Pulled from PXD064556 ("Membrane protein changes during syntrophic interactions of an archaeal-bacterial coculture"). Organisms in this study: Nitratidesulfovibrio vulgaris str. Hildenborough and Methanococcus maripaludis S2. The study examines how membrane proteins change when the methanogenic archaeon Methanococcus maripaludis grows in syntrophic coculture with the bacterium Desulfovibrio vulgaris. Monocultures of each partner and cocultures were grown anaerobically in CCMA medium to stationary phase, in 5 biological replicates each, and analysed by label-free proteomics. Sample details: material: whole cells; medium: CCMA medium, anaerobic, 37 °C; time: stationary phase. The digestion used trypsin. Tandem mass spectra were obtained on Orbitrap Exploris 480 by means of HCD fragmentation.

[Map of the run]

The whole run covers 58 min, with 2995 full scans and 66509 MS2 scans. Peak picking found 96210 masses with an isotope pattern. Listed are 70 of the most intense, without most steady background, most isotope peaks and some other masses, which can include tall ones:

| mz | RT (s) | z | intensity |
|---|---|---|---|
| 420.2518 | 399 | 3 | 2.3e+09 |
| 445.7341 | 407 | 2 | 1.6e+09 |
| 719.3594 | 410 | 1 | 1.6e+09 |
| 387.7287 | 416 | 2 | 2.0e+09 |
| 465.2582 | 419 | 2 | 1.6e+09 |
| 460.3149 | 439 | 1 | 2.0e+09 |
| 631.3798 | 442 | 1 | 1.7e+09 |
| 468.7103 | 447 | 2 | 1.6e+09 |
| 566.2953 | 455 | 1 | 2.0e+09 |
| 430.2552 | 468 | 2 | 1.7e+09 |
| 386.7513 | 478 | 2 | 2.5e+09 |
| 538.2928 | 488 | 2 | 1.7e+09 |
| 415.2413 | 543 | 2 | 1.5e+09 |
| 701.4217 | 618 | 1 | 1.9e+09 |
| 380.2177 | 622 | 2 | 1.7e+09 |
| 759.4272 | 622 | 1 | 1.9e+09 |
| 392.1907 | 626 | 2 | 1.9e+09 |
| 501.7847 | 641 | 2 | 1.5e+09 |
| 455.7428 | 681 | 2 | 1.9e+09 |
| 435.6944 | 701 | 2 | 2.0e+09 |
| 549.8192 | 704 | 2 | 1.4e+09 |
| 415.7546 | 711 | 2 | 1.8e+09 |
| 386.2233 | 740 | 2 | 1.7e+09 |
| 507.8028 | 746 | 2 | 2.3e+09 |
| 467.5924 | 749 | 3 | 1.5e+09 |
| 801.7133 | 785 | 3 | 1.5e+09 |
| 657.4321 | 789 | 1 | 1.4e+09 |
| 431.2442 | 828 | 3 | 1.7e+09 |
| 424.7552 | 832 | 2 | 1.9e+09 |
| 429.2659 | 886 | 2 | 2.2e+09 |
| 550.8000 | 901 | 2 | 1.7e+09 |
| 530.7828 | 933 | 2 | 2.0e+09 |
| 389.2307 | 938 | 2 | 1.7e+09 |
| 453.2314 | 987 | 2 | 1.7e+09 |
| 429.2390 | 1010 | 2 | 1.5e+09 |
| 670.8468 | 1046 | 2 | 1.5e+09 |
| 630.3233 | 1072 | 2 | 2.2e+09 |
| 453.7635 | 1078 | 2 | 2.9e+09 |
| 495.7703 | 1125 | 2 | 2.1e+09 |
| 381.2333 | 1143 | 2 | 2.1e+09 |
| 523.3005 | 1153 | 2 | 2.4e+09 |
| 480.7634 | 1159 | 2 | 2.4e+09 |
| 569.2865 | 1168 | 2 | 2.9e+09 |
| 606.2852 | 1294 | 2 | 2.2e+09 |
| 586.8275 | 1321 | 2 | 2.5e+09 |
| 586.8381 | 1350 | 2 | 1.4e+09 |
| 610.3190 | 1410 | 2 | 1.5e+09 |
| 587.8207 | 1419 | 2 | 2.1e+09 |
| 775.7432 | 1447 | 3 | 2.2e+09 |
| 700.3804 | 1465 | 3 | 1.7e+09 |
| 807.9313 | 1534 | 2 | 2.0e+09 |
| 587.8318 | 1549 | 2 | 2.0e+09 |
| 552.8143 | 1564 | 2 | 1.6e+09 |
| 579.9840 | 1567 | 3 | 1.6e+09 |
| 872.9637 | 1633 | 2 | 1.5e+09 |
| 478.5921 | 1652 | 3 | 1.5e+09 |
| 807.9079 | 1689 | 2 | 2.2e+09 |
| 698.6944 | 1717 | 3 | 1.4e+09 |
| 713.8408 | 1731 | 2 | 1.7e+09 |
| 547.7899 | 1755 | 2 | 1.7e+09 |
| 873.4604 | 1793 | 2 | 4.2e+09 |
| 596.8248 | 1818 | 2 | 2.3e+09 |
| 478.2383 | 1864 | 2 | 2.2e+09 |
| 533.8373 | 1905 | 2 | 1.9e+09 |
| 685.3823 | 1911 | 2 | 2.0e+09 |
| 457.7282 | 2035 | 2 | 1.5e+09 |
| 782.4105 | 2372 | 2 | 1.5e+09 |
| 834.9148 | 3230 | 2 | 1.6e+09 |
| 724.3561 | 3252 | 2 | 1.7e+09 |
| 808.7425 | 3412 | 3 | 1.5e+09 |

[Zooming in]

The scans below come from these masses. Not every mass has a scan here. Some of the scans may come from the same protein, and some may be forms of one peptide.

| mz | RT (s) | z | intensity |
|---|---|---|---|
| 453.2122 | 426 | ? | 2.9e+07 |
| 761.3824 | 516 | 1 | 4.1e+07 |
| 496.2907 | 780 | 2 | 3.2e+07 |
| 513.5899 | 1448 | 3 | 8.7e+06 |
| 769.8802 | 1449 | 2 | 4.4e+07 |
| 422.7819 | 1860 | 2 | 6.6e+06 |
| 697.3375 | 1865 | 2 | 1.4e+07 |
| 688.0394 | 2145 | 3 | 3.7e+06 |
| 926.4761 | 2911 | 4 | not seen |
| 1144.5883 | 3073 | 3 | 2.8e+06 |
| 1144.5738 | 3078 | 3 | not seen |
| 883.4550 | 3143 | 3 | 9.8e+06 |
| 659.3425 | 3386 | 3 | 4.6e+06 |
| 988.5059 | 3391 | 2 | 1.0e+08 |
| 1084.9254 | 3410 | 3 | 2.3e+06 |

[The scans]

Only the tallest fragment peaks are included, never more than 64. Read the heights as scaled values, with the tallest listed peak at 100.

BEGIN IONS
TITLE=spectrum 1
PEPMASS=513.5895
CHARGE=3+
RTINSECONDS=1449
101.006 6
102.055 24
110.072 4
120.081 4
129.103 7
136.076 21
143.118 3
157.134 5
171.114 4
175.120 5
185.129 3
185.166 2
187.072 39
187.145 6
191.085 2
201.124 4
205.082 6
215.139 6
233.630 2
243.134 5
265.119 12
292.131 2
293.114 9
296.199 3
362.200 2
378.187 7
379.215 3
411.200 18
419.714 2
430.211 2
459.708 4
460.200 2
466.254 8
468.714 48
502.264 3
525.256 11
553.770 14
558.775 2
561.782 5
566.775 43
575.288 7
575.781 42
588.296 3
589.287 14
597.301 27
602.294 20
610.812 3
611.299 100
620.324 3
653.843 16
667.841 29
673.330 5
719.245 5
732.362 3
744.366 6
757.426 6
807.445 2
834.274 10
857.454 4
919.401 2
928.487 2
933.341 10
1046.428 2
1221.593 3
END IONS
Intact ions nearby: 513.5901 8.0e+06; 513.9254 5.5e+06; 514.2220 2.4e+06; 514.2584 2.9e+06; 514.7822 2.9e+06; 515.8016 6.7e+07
Sequences that fit:
1. RRETYDDLTALEG (prob. 0.99)
Source protein: Diaminopimelate decarboxylase (lysA-1, Q72BI9, Nitratidesulfovibrio vulgaris)
Peak assignments:
102.055	immonium E
136.076	immonium Y
157.134	internal AL-CO
185.129	internal AL
187.072	y2-H2O+
187.145	internal LT-CO
205.082	y2+
215.139	internal LT
243.134	internal LE
265.119	internal TY
411.200	b6++
459.708	b7-H2O++
460.200	b7-NH3++
468.714	b7++
525.256	b8++
566.775	b9-H2O++
575.781	b9++
602.294	b10-H2O++
611.299	b10++
667.841	b11++
732.362	b12++
919.401	b7-NH3+
1221.593	b10+

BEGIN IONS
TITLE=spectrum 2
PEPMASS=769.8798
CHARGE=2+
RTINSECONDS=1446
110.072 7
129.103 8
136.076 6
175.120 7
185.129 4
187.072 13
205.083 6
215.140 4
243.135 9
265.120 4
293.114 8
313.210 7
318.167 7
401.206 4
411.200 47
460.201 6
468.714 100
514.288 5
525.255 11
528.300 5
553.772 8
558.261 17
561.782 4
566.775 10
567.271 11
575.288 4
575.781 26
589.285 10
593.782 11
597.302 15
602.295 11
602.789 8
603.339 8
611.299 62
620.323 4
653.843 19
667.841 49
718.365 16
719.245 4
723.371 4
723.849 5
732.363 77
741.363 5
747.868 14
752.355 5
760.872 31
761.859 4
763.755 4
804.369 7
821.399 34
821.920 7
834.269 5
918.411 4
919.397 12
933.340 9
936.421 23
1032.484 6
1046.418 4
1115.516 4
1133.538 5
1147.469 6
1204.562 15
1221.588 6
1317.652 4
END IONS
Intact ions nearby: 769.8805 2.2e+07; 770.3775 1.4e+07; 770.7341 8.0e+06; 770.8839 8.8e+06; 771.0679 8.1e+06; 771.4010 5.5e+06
The same neutral mass as scan 1, at another charge and at about the same time. Recurring here: scan 1's b7++, b8++, b9++, b10+, b10++, b11++, b12++ and y2+.
Sequences that fit:
1. RRETYDDLTALEG (prob. 0.99)
Source protein: Diaminopimelate decarboxylase (lysA-1, Q72BI9, Nitratidesulfovibrio vulgaris)
Peak assignments:
136.076	immonium Y
185.129	internal AL
187.072	y2-H2O+
205.083	y2+
215.140	internal LT
243.135	internal LE
265.120	internal TY
313.210	b2+
318.167	y3+
401.206	internal DLTA
411.200	b6++
460.201	b7-NH3++
468.714	b7++
525.255	b8++
566.775	b9-H2O++
567.271	b9-NH3++
575.781	b9++
602.295	b10-H2O++
602.789	b10-NH3++
603.339	y6+
611.299	b10++
667.841	b11++
718.365	y7+
723.849	b12-NH3++
732.363	b12++
760.872	precursor-H2O++
804.369	b6-NH3+
821.399	b6+
918.411	b7-H2O+
919.397	b7-NH3+
936.421	b7+
1032.484	b8-NH3+
1204.562	b10-NH3+
1221.588	b10+
1317.652	b11-NH3+

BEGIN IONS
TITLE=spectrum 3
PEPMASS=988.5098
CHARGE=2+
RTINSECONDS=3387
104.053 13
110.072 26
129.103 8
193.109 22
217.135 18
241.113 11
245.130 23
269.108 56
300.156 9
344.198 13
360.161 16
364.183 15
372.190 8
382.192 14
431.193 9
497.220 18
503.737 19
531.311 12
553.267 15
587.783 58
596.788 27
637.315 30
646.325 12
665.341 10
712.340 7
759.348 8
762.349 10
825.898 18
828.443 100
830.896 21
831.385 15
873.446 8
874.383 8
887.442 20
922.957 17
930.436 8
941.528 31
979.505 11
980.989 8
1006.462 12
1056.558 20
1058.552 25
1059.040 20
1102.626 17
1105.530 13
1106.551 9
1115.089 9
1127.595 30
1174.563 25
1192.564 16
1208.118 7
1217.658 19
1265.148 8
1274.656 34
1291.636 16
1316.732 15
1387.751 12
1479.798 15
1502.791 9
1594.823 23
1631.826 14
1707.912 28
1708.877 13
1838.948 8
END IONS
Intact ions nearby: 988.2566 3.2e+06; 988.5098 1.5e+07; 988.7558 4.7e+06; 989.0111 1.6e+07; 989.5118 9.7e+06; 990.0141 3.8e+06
Sequences that fit:
1. HMIDYVDTMLRDLGIAI (prob. 0.99)
Source protein: Uncharacterized protein (DVU_1460, Q72C24, Nitratidesulfovibrio vulgaris)
Peak assignments:
104.053	immonium M
110.072	immonium H
241.113	a2+
269.108	b2+
360.161	internal MID
364.183	b3-H2O+
382.192	b3+
497.220	b4+
759.348	b6+
830.896	b14++
874.383	b7+
887.442	b15++
922.957	b16++
979.505	precursor-H2O++
1102.626	y10+
1217.658	y11+
1316.732	y12+
1479.798	y13+
1594.823	y14+
1707.912	y15+
1838.948	y16+
Looks chimeric with: PFVPHSPEDVSVMLDAIGVNTIEDLFADIPAEMRPK, 4+, precursor 988.25. Ions: b2+ 245.130, b3+ 344.198, y4+ 531.311, b6+ 665.341, y7+ 828.443, y8+ 941.528, b9+ 1006.462, y9+ 1056.558, b10+ 1105.530, y10+ 1127.595, b11+ 1192.564, y11+ 1274.656, b12+ 1291.636, y12+ 1387.751, y14+ 1631.826

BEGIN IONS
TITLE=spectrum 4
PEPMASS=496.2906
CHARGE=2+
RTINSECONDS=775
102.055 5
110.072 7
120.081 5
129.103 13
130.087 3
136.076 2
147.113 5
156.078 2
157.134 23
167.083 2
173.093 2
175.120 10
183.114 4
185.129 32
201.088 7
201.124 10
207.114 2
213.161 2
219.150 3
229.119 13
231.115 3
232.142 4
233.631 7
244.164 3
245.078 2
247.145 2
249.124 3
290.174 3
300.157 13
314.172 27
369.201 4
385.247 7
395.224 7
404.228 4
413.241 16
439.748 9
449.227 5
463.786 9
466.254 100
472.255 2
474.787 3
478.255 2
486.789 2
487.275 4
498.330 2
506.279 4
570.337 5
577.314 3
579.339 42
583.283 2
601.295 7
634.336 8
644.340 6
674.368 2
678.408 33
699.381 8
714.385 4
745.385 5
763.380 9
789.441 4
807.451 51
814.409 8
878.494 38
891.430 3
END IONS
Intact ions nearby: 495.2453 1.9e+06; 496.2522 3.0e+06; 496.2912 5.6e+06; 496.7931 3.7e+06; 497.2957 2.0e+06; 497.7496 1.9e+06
Sequences that fit:
1. IAEVLPHGR (prob. 0.99)
Source protein: Diaminopimelate decarboxylase (lysA-1, Q72BI9, Nitratidesulfovibrio vulgaris)
Peak assignments:
102.055	immonium E
110.072	immonium H
157.134	a2+
173.093	internal AE-CO
175.120	y1+
185.129	b2+
201.088	internal AE
201.124	internal EV-CO
213.161	internal VL
229.119	internal EV
232.142	y2+
233.631	y4++
290.174	y5++
300.157	internal AEV
314.172	b3+
369.201	y3+
385.247	a4+
404.228	y7++
413.241	b4+
439.748	y8++
449.227	y4-NH3+
466.254	y4+
579.339	y5+
678.408	y6+
789.441	y7-H2O+
807.451	y7+
878.494	y8+

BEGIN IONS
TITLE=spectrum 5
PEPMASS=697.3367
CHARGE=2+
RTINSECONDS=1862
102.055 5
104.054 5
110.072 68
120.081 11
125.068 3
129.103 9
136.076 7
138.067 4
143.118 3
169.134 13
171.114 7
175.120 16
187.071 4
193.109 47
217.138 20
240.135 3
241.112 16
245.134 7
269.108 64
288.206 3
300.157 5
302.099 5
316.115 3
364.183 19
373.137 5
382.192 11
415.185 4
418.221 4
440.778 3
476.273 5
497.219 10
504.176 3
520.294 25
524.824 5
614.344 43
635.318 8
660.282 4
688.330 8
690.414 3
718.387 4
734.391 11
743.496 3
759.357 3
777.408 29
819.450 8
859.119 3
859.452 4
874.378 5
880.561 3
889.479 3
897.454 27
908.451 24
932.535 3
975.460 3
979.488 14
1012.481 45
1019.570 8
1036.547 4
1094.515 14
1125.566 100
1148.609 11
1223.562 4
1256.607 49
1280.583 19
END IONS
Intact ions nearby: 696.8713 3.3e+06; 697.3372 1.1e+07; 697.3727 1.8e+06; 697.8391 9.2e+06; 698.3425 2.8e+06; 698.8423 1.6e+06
Against scan 3, the neutral mass is about 582.35 Da lighter. Recurring here: scan 3's b2+, b3+, b4+, b6+ and b7+. Shifted by that mass: that scan's y11+ to 635.318 (y5+ here), y12+ to 734.391 (y6+ here), y13+ to 897.454 (y7+ here), y14+ to 1012.481 (y8+ here), y15+ to 1125.566 (y9+ here).
Sequences that fit:
1. HMIDYVDTMLR (prob. 0.99)
Source protein: Uncharacterized protein (DVU_1460, Q72C24, Nitratidesulfovibrio vulgaris)
Peak assignments:
104.054	immonium M
110.072	immonium H
136.076	immonium Y
175.120	y1+
241.112	a2+
269.108	b2+
288.206	y2+
364.183	b3-H2O+
382.192	b3+
497.219	b4+
520.294	y4+
635.318	y5+
660.282	b5+
688.330	precursor-H2O++
734.391	y6+
759.357	b6+
874.378	b7+
897.454	y7+
1012.481	y8+
1125.566	y9+
1256.607	y10+
Looks chimeric with: LMESIETLSLEK, 2+, precursor 696.88. Ions: b2+ 245.134, y4+ 476.273, y7+ 819.450, y8+ 932.535, y9+ 1019.570, y10+ 1148.609

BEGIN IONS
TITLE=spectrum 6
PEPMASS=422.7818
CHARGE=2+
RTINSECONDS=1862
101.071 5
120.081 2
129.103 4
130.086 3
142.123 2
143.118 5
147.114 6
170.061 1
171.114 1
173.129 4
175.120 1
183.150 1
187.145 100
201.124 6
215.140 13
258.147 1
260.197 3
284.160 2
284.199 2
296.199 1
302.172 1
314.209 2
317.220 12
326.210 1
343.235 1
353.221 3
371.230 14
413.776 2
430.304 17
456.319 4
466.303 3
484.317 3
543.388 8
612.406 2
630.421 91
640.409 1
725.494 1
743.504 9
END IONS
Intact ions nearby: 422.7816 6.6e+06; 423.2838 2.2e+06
Sequences that fit:
1. TLSILGIK (prob. 0.50)
2. TLSILGLK (prob. 0.50)
Source protein: Zinc metalloprotease (MMP0453, Q6M020, Methanococcus maripaludis)
Peak assignments (best match):
129.103	y1-H2O+
130.086	y1-NH3+
143.118	internal LG-CO
147.114	y1+
171.114	internal LG
173.129	internal LS-CO
187.145	a2+
201.124	internal LS
215.140	b2+
260.197	y2+
284.160	b3-H2O+
284.199	internal ILG
296.199	internal LSI-H2O
302.172	b3+
314.209	internal LSI
317.220	y3+
371.230	internal SILG
413.776	precursor-H2O++
430.304	y4+
543.388	y5+
612.406	y6-H2O+
630.421	y6+
725.494	y7-H2O+
743.504	y7+

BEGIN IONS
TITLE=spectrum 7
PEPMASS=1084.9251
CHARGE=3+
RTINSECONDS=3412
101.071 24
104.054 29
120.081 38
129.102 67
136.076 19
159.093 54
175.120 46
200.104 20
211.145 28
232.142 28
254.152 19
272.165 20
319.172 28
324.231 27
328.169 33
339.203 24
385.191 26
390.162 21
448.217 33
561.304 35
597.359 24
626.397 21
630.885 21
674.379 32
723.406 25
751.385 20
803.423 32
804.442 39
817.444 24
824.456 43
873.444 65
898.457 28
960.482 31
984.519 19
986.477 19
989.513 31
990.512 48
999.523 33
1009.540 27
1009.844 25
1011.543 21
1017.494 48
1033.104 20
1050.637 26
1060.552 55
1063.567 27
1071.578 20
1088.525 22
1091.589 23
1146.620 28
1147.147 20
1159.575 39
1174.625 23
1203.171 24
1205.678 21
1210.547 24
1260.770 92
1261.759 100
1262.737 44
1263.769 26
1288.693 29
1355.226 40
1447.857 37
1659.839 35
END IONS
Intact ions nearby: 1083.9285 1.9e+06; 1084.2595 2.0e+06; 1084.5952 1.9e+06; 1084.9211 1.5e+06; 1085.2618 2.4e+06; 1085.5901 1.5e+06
Sequences that fit: no confident match

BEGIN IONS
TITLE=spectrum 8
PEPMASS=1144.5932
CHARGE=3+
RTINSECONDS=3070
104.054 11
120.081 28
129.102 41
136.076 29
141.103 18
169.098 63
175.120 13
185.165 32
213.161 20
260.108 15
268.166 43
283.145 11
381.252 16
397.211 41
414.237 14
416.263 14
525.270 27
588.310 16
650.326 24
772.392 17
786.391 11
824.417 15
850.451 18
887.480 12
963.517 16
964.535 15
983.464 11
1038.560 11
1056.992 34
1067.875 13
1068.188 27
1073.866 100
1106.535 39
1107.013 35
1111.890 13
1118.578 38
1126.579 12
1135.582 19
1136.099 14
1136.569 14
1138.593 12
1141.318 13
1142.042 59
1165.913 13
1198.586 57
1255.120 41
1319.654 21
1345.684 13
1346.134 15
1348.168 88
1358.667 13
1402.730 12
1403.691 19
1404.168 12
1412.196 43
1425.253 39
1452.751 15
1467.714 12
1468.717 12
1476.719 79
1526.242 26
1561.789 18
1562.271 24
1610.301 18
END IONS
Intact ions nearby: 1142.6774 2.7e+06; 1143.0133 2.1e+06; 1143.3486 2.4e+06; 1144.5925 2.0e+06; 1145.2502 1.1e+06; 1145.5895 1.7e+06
Sequences that fit:
1. VLPAVEQGELLAVFSAGAYGFSMSSQYNSRPR (prob. 0.90)
Source protein: Diaminopimelate decarboxylase (lysA-1, Q72BI9, Nitratidesulfovibrio vulgaris)
Peak assignments:
104.054	immonium M
120.081	immonium F
136.076	immonium Y
141.103	internal PA-CO
169.098	internal PA
175.120	y1+
185.165	a2+
213.161	b2+
268.166	internal PAV
381.252	b4+
397.211	internal PAVE
525.270	internal PAVEQ
983.464	y18++
1056.992	y19++
1073.866	y30+++
1106.535	y20++
1138.593	precursor-H2O+++
1142.042	y21++
1198.586	y22++
1255.120	y23++
1319.654	y24++
1348.168	y25++
1403.691	y26-NH3++
1412.196	y26++
1467.714	y27-H2O++
1476.719	y27++
1526.242	y28++
1561.789	y29++
1610.301	y30++

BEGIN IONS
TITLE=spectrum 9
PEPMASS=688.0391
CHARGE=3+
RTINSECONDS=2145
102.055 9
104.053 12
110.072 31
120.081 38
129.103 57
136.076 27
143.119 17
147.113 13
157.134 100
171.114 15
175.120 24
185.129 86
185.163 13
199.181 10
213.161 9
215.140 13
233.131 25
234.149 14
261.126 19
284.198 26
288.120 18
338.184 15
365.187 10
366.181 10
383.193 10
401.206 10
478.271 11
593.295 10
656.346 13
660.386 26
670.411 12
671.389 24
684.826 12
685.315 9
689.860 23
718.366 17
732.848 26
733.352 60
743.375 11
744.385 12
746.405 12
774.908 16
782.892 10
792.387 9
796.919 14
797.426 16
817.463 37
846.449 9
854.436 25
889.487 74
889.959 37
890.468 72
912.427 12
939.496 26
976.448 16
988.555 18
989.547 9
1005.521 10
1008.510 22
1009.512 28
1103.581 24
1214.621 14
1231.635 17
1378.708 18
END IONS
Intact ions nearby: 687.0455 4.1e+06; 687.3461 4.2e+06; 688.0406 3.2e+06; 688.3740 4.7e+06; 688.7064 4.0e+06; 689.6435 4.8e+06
Sequences that fit:
1. ALVADTLFQDVPAKDIMSK (prob. 0.99)
Source protein: Zinc metalloprotease (MMP0453, Q6M020, Methanococcus maripaludis)
Peak assignments:
104.053	immonium M
120.081	immonium F
129.103	y1-H2O+
143.119	internal VA-CO
147.113	y1+
157.134	a2+
171.114	internal VA
185.129	b2+
213.161	internal LV
215.140	internal TL
234.149	y2+
284.198	b3+
288.120	internal ADT
365.187	y3+
383.193	internal DVPA
401.206	internal ADTL
478.271	y4+
593.295	y5+
656.346	internal PAKDIM
689.860	y12++
746.405	y13++
796.919	y14++
797.426	y14++ 13C
854.436	y15++
889.487	y8+
889.959	y16++
890.468	y16++ 13C
939.496	y17++
988.555	y9+
1103.581	y10+
1214.621	y11-NH3+
1231.635	y11+
1378.708	y12+

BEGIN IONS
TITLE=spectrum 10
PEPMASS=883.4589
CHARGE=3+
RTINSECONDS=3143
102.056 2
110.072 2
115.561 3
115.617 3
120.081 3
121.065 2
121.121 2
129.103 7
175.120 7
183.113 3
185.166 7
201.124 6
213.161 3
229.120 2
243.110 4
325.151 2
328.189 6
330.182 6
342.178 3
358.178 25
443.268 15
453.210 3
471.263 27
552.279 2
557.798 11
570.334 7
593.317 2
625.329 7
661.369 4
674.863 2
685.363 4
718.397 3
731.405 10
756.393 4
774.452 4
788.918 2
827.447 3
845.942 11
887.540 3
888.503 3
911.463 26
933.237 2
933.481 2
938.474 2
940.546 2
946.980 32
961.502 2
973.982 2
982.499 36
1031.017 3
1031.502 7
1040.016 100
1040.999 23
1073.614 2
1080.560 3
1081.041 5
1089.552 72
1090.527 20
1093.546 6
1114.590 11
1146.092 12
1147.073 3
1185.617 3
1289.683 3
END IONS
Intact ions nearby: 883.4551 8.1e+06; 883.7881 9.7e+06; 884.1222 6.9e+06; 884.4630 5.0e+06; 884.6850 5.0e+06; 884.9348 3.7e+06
Sequences that fit:
1. (pyro)-QFVIVDAAMNDLVRPSLYASYHR (prob. 0.99)
Source protein: Diaminopimelate decarboxylase (lysA-1, Q72BI9, Nitratidesulfovibrio vulgaris)
Peak assignments:
110.072	immonium H
120.081	immonium F
175.120	y1+
183.113	internal SL-H2O
185.166	internal VI-CO
201.124	internal SL
213.161	internal VI
229.120	internal DL
328.189	internal IVD
330.182	a3+
358.178	b3+
443.268	a4+
471.263	b4+
570.334	b5+
625.329	y10++
674.863	y11++
685.363	b6+
731.405	y12++
756.393	b7+
788.918	y13++
845.942	y14++
911.463	y15++
938.474	y16-NH3++
946.980	y16++
973.982	y17-NH3++
982.499	y17++
1031.017	y18-H2O++
1031.502	y18-NH3++
1040.016	y18++
1081.041	y19-NH3++
1089.552	y19++
1093.546	y9+
1146.092	y20++
Looks chimeric with: AKAEKGELLFGTIDTWLIWNLTK, 3+, precursor 883.16. Ions: y5+ 661.369, y6+ 774.452, y7+ 887.540, b9+ 940.546, y8+ 1073.614

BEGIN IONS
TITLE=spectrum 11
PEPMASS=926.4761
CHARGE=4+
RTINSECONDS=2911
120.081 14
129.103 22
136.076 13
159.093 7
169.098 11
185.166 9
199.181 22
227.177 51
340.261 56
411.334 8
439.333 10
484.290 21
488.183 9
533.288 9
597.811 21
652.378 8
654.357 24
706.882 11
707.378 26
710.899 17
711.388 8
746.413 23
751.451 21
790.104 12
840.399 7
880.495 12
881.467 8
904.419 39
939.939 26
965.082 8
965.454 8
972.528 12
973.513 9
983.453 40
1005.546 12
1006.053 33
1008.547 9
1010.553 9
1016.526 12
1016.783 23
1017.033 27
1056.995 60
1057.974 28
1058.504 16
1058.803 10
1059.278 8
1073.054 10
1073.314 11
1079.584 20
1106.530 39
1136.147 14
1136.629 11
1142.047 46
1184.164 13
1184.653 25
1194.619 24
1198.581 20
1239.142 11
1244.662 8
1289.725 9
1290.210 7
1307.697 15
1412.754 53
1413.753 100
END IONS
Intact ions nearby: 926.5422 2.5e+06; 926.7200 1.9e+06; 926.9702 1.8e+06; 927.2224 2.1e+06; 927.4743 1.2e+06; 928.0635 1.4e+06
Compared with scan 8, the neutral mass is about 271.12 Da heavier. The peaks in common include scan 8's y18++, y19++, y20++, y21++ and y22++. Shifted by that mass: that scan's b2+ to 484.290 (b4+ here), b4+ to 652.378 (b6+ here).
Sequences that fit:
1. DRVLPAVEQGELLAVFSAGAYGFSMSSQYNSRPR (prob. 0.90)
Source protein: Diaminopimelate decarboxylase (lysA-1, Q72BI9, Nitratidesulfovibrio vulgaris)
Peak assignments:
120.081	immonium F
136.076	immonium Y
484.290	b4+
533.288	b10++
597.811	b11++
652.378	b6+
654.357	b12++
710.899	b13++
746.413	b14++
751.451	b7+
840.399	y14++
880.495	b8+
904.419	y16++
939.939	y17++
983.453	y18++
1008.547	b9+
1056.995	y19++
1106.530	y20++
1142.047	y21++
1194.619	b11+
1198.581	y22++
1307.697	b12+
Looks chimeric with: LILVPETIGTIYYLSR, 2+, precursor 926.04. Ions: b2+ 227.177, b3+ 340.261, b4+ 439.333, y8+ 972.528, y12+ 1412.754

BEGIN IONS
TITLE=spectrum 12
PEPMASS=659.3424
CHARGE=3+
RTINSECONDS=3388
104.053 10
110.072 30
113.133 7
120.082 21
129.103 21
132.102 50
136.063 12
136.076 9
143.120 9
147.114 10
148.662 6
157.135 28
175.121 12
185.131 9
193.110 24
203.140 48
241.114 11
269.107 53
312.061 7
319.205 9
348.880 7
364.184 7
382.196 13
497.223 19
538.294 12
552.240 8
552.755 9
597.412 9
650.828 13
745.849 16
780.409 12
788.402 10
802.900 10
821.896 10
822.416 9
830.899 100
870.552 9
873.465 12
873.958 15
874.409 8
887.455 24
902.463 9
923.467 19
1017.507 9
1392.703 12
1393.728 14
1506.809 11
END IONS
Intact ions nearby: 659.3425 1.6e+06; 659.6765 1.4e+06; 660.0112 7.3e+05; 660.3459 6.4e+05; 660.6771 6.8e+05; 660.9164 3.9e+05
The same neutral mass as scan 3, at another charge and at about the same time. The peaks in common include that scan's b2+, b3+, b4+, b14++ and b15++.
Sequences that fit:
1. HMIDYVDTMLRDLGIAI (prob. 0.99)
Source protein: Uncharacterized protein (DVU_1460, Q72C24, Nitratidesulfovibrio vulgaris)
Peak assignments:
104.053	immonium M
110.072	immonium H
132.102	y1+
136.076	immonium Y
185.131	y2-H2O+
203.140	y2+
241.114	a2+
269.107	b2+
364.184	b3-H2O+
382.196	b3+
497.223	b4+
745.849	b12++
821.896	b14-H2O++
830.899	b14++
870.552	y8+
887.455	b15++

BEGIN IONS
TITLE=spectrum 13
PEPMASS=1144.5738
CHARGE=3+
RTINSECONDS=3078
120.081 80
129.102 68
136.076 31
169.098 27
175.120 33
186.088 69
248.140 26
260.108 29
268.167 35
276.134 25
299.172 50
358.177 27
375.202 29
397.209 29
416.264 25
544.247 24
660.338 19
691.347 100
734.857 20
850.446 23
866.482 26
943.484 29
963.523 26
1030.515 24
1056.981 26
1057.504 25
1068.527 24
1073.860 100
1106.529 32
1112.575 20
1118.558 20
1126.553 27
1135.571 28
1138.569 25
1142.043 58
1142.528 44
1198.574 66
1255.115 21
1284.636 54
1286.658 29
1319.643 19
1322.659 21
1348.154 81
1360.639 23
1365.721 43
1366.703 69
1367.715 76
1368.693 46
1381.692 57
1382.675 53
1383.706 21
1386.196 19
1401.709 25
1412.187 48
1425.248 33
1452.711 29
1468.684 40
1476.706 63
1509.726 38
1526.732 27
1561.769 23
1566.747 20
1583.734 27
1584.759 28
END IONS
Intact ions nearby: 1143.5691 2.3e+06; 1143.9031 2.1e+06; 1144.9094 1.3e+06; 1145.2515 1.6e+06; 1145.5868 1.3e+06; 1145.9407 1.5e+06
The same precursor as scan 8 and at about the same time. Recurring here: that scan's y22++, y23++, y24++, y25++, y26++, y27++, y29++ and y30+++.
Sequences that fit:
1. VLPAVEQGELLAVFSAGAYGFSMSSQYNSRPR (prob. 0.90)
Source protein: Diaminopimelate decarboxylase (lysA-1, Q72BI9, Nitratidesulfovibrio vulgaris)
Peak assignments:
120.081	immonium F
136.076	immonium Y
175.120	y1+
268.167	internal PAV
397.209	internal PAVE
1056.981	y19++
1073.860	y30+++
1106.529	y20++
1138.569	precursor-H2O+++
1142.043	y21++
1198.574	y22++
1255.115	y23++
1319.643	y24++
1348.154	y25++
1412.187	y26++
1476.706	y27++
1561.769	y29++
Looks chimeric with: QFVADVNWGDLDFLLIDSPPGTGDEHMTVLK, 3+, precursor 1143.90. Ions: b2+ 276.134, b3+ 375.202, b6+ 660.338, y12+ 1284.636, y15+ 1583.734

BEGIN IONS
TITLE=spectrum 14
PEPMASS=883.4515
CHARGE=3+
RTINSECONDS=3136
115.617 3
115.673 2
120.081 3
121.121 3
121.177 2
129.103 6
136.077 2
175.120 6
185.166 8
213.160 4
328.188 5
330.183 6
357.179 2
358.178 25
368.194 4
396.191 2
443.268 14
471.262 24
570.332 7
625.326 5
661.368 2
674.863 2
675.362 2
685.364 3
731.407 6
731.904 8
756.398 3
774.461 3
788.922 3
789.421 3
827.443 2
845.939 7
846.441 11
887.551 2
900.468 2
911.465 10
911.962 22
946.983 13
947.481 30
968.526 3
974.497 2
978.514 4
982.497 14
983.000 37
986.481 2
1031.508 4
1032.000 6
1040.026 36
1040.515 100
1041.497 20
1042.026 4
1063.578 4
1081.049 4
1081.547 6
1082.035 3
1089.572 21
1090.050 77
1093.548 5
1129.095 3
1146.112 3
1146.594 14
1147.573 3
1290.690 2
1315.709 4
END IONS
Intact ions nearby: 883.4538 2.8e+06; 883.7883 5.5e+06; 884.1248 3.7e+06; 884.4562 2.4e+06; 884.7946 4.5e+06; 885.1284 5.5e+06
Same precursor as scan 10 and at about the same time. Shared peaks include that scan's y11++, y12++, y13++, y14++, y15++, y16++, y17++ and y18++.
Sequences that fit:
1. (pyro)-QFVIVDAAMNDLVRPSLYASYHR (prob. 0.99)
Source protein: Diaminopimelate decarboxylase (lysA-1, Q72BI9, Nitratidesulfovibrio vulgaris)
Peak assignments:
120.081	immonium F
136.077	immonium Y
175.120	y1+
328.188	internal IVD
330.183	a3+
357.179	internal VDAA
358.178	b3+
443.268	a4+
471.262	b4+
570.332	b5+
625.326	y10++
674.863	y11++
675.362	y11++ 13C
685.364	b6+
731.407	y12++
731.904	y12++ 13C
756.398	b7+
788.922	y13++
789.421	y13++ 13C
827.443	b8+
845.939	y14++
846.441	y22+++
911.465	y15++
911.962	y15++ 13C
946.983	y16++
982.497	y17++
1031.508	y18-NH3++
1040.026	y18++
1093.548	y9+

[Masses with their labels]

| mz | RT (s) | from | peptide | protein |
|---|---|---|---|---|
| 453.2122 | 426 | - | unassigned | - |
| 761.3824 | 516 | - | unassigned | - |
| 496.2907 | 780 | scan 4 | IAEVLPHGR | lysA-1 |
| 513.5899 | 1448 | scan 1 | RRETYDDLTALEG | lysA-1 |
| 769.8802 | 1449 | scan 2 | RRETYDDLTALEG | lysA-1 |
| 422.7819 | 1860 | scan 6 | TLSILGIK (I or L uncertain) | Zinc metalloprotease (Q6M020) |
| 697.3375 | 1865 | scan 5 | HMIDYVDTMLR | Uncharacterized protein (Q72C24) |
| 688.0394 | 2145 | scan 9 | ALVADTLFQDVPAKDIMSK | Zinc metalloprotease (Q6M020) |
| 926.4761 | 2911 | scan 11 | DRVLPAVEQGELLAVFSAGAYGFSMSSQYNSRPR | lysA-1 |
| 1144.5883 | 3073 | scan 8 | VLPAVEQGELLAVFSAGAYGFSMSSQYNSRPR | lysA-1 |
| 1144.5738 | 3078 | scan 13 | VLPAVEQGELLAVFSAGAYGFSMSSQYNSRPR | lysA-1 |
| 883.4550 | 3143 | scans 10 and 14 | (pyro)-QFVIVDAAMNDLVRPSLYASYHR | lysA-1 |
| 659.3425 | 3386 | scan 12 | HMIDYVDTMLRDLGIAI | Uncharacterized protein (Q72C24) |
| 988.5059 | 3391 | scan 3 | HMIDYVDTMLRDLGIAI | Uncharacterized protein (Q72C24) |
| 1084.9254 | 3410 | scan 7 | unassigned | - |

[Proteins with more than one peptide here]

- Scans 1, 2, 4, 8, 10, 11, 13 and 14: 5 peptides of Diaminopimelate decarboxylase (lysA-1, Q72BI9, Nitratidesulfovibrio vulgaris). These scans cover residues 299-330, 351-384 and 400-412 of its 412 residues.
- Scans 3, 5 and 12: 2 peptides of Uncharacterized protein (DVU_1460, Q72C24, Nitratidesulfovibrio vulgaris). These scans cover residues 95-111 of its 111 residues.
- Scans 6 and 9: 2 peptides of Zinc metalloprotease (MMP0453, Q6M020, Methanococcus maripaludis). These scans cover residues 198-216 and 318-325 of its 328 residues.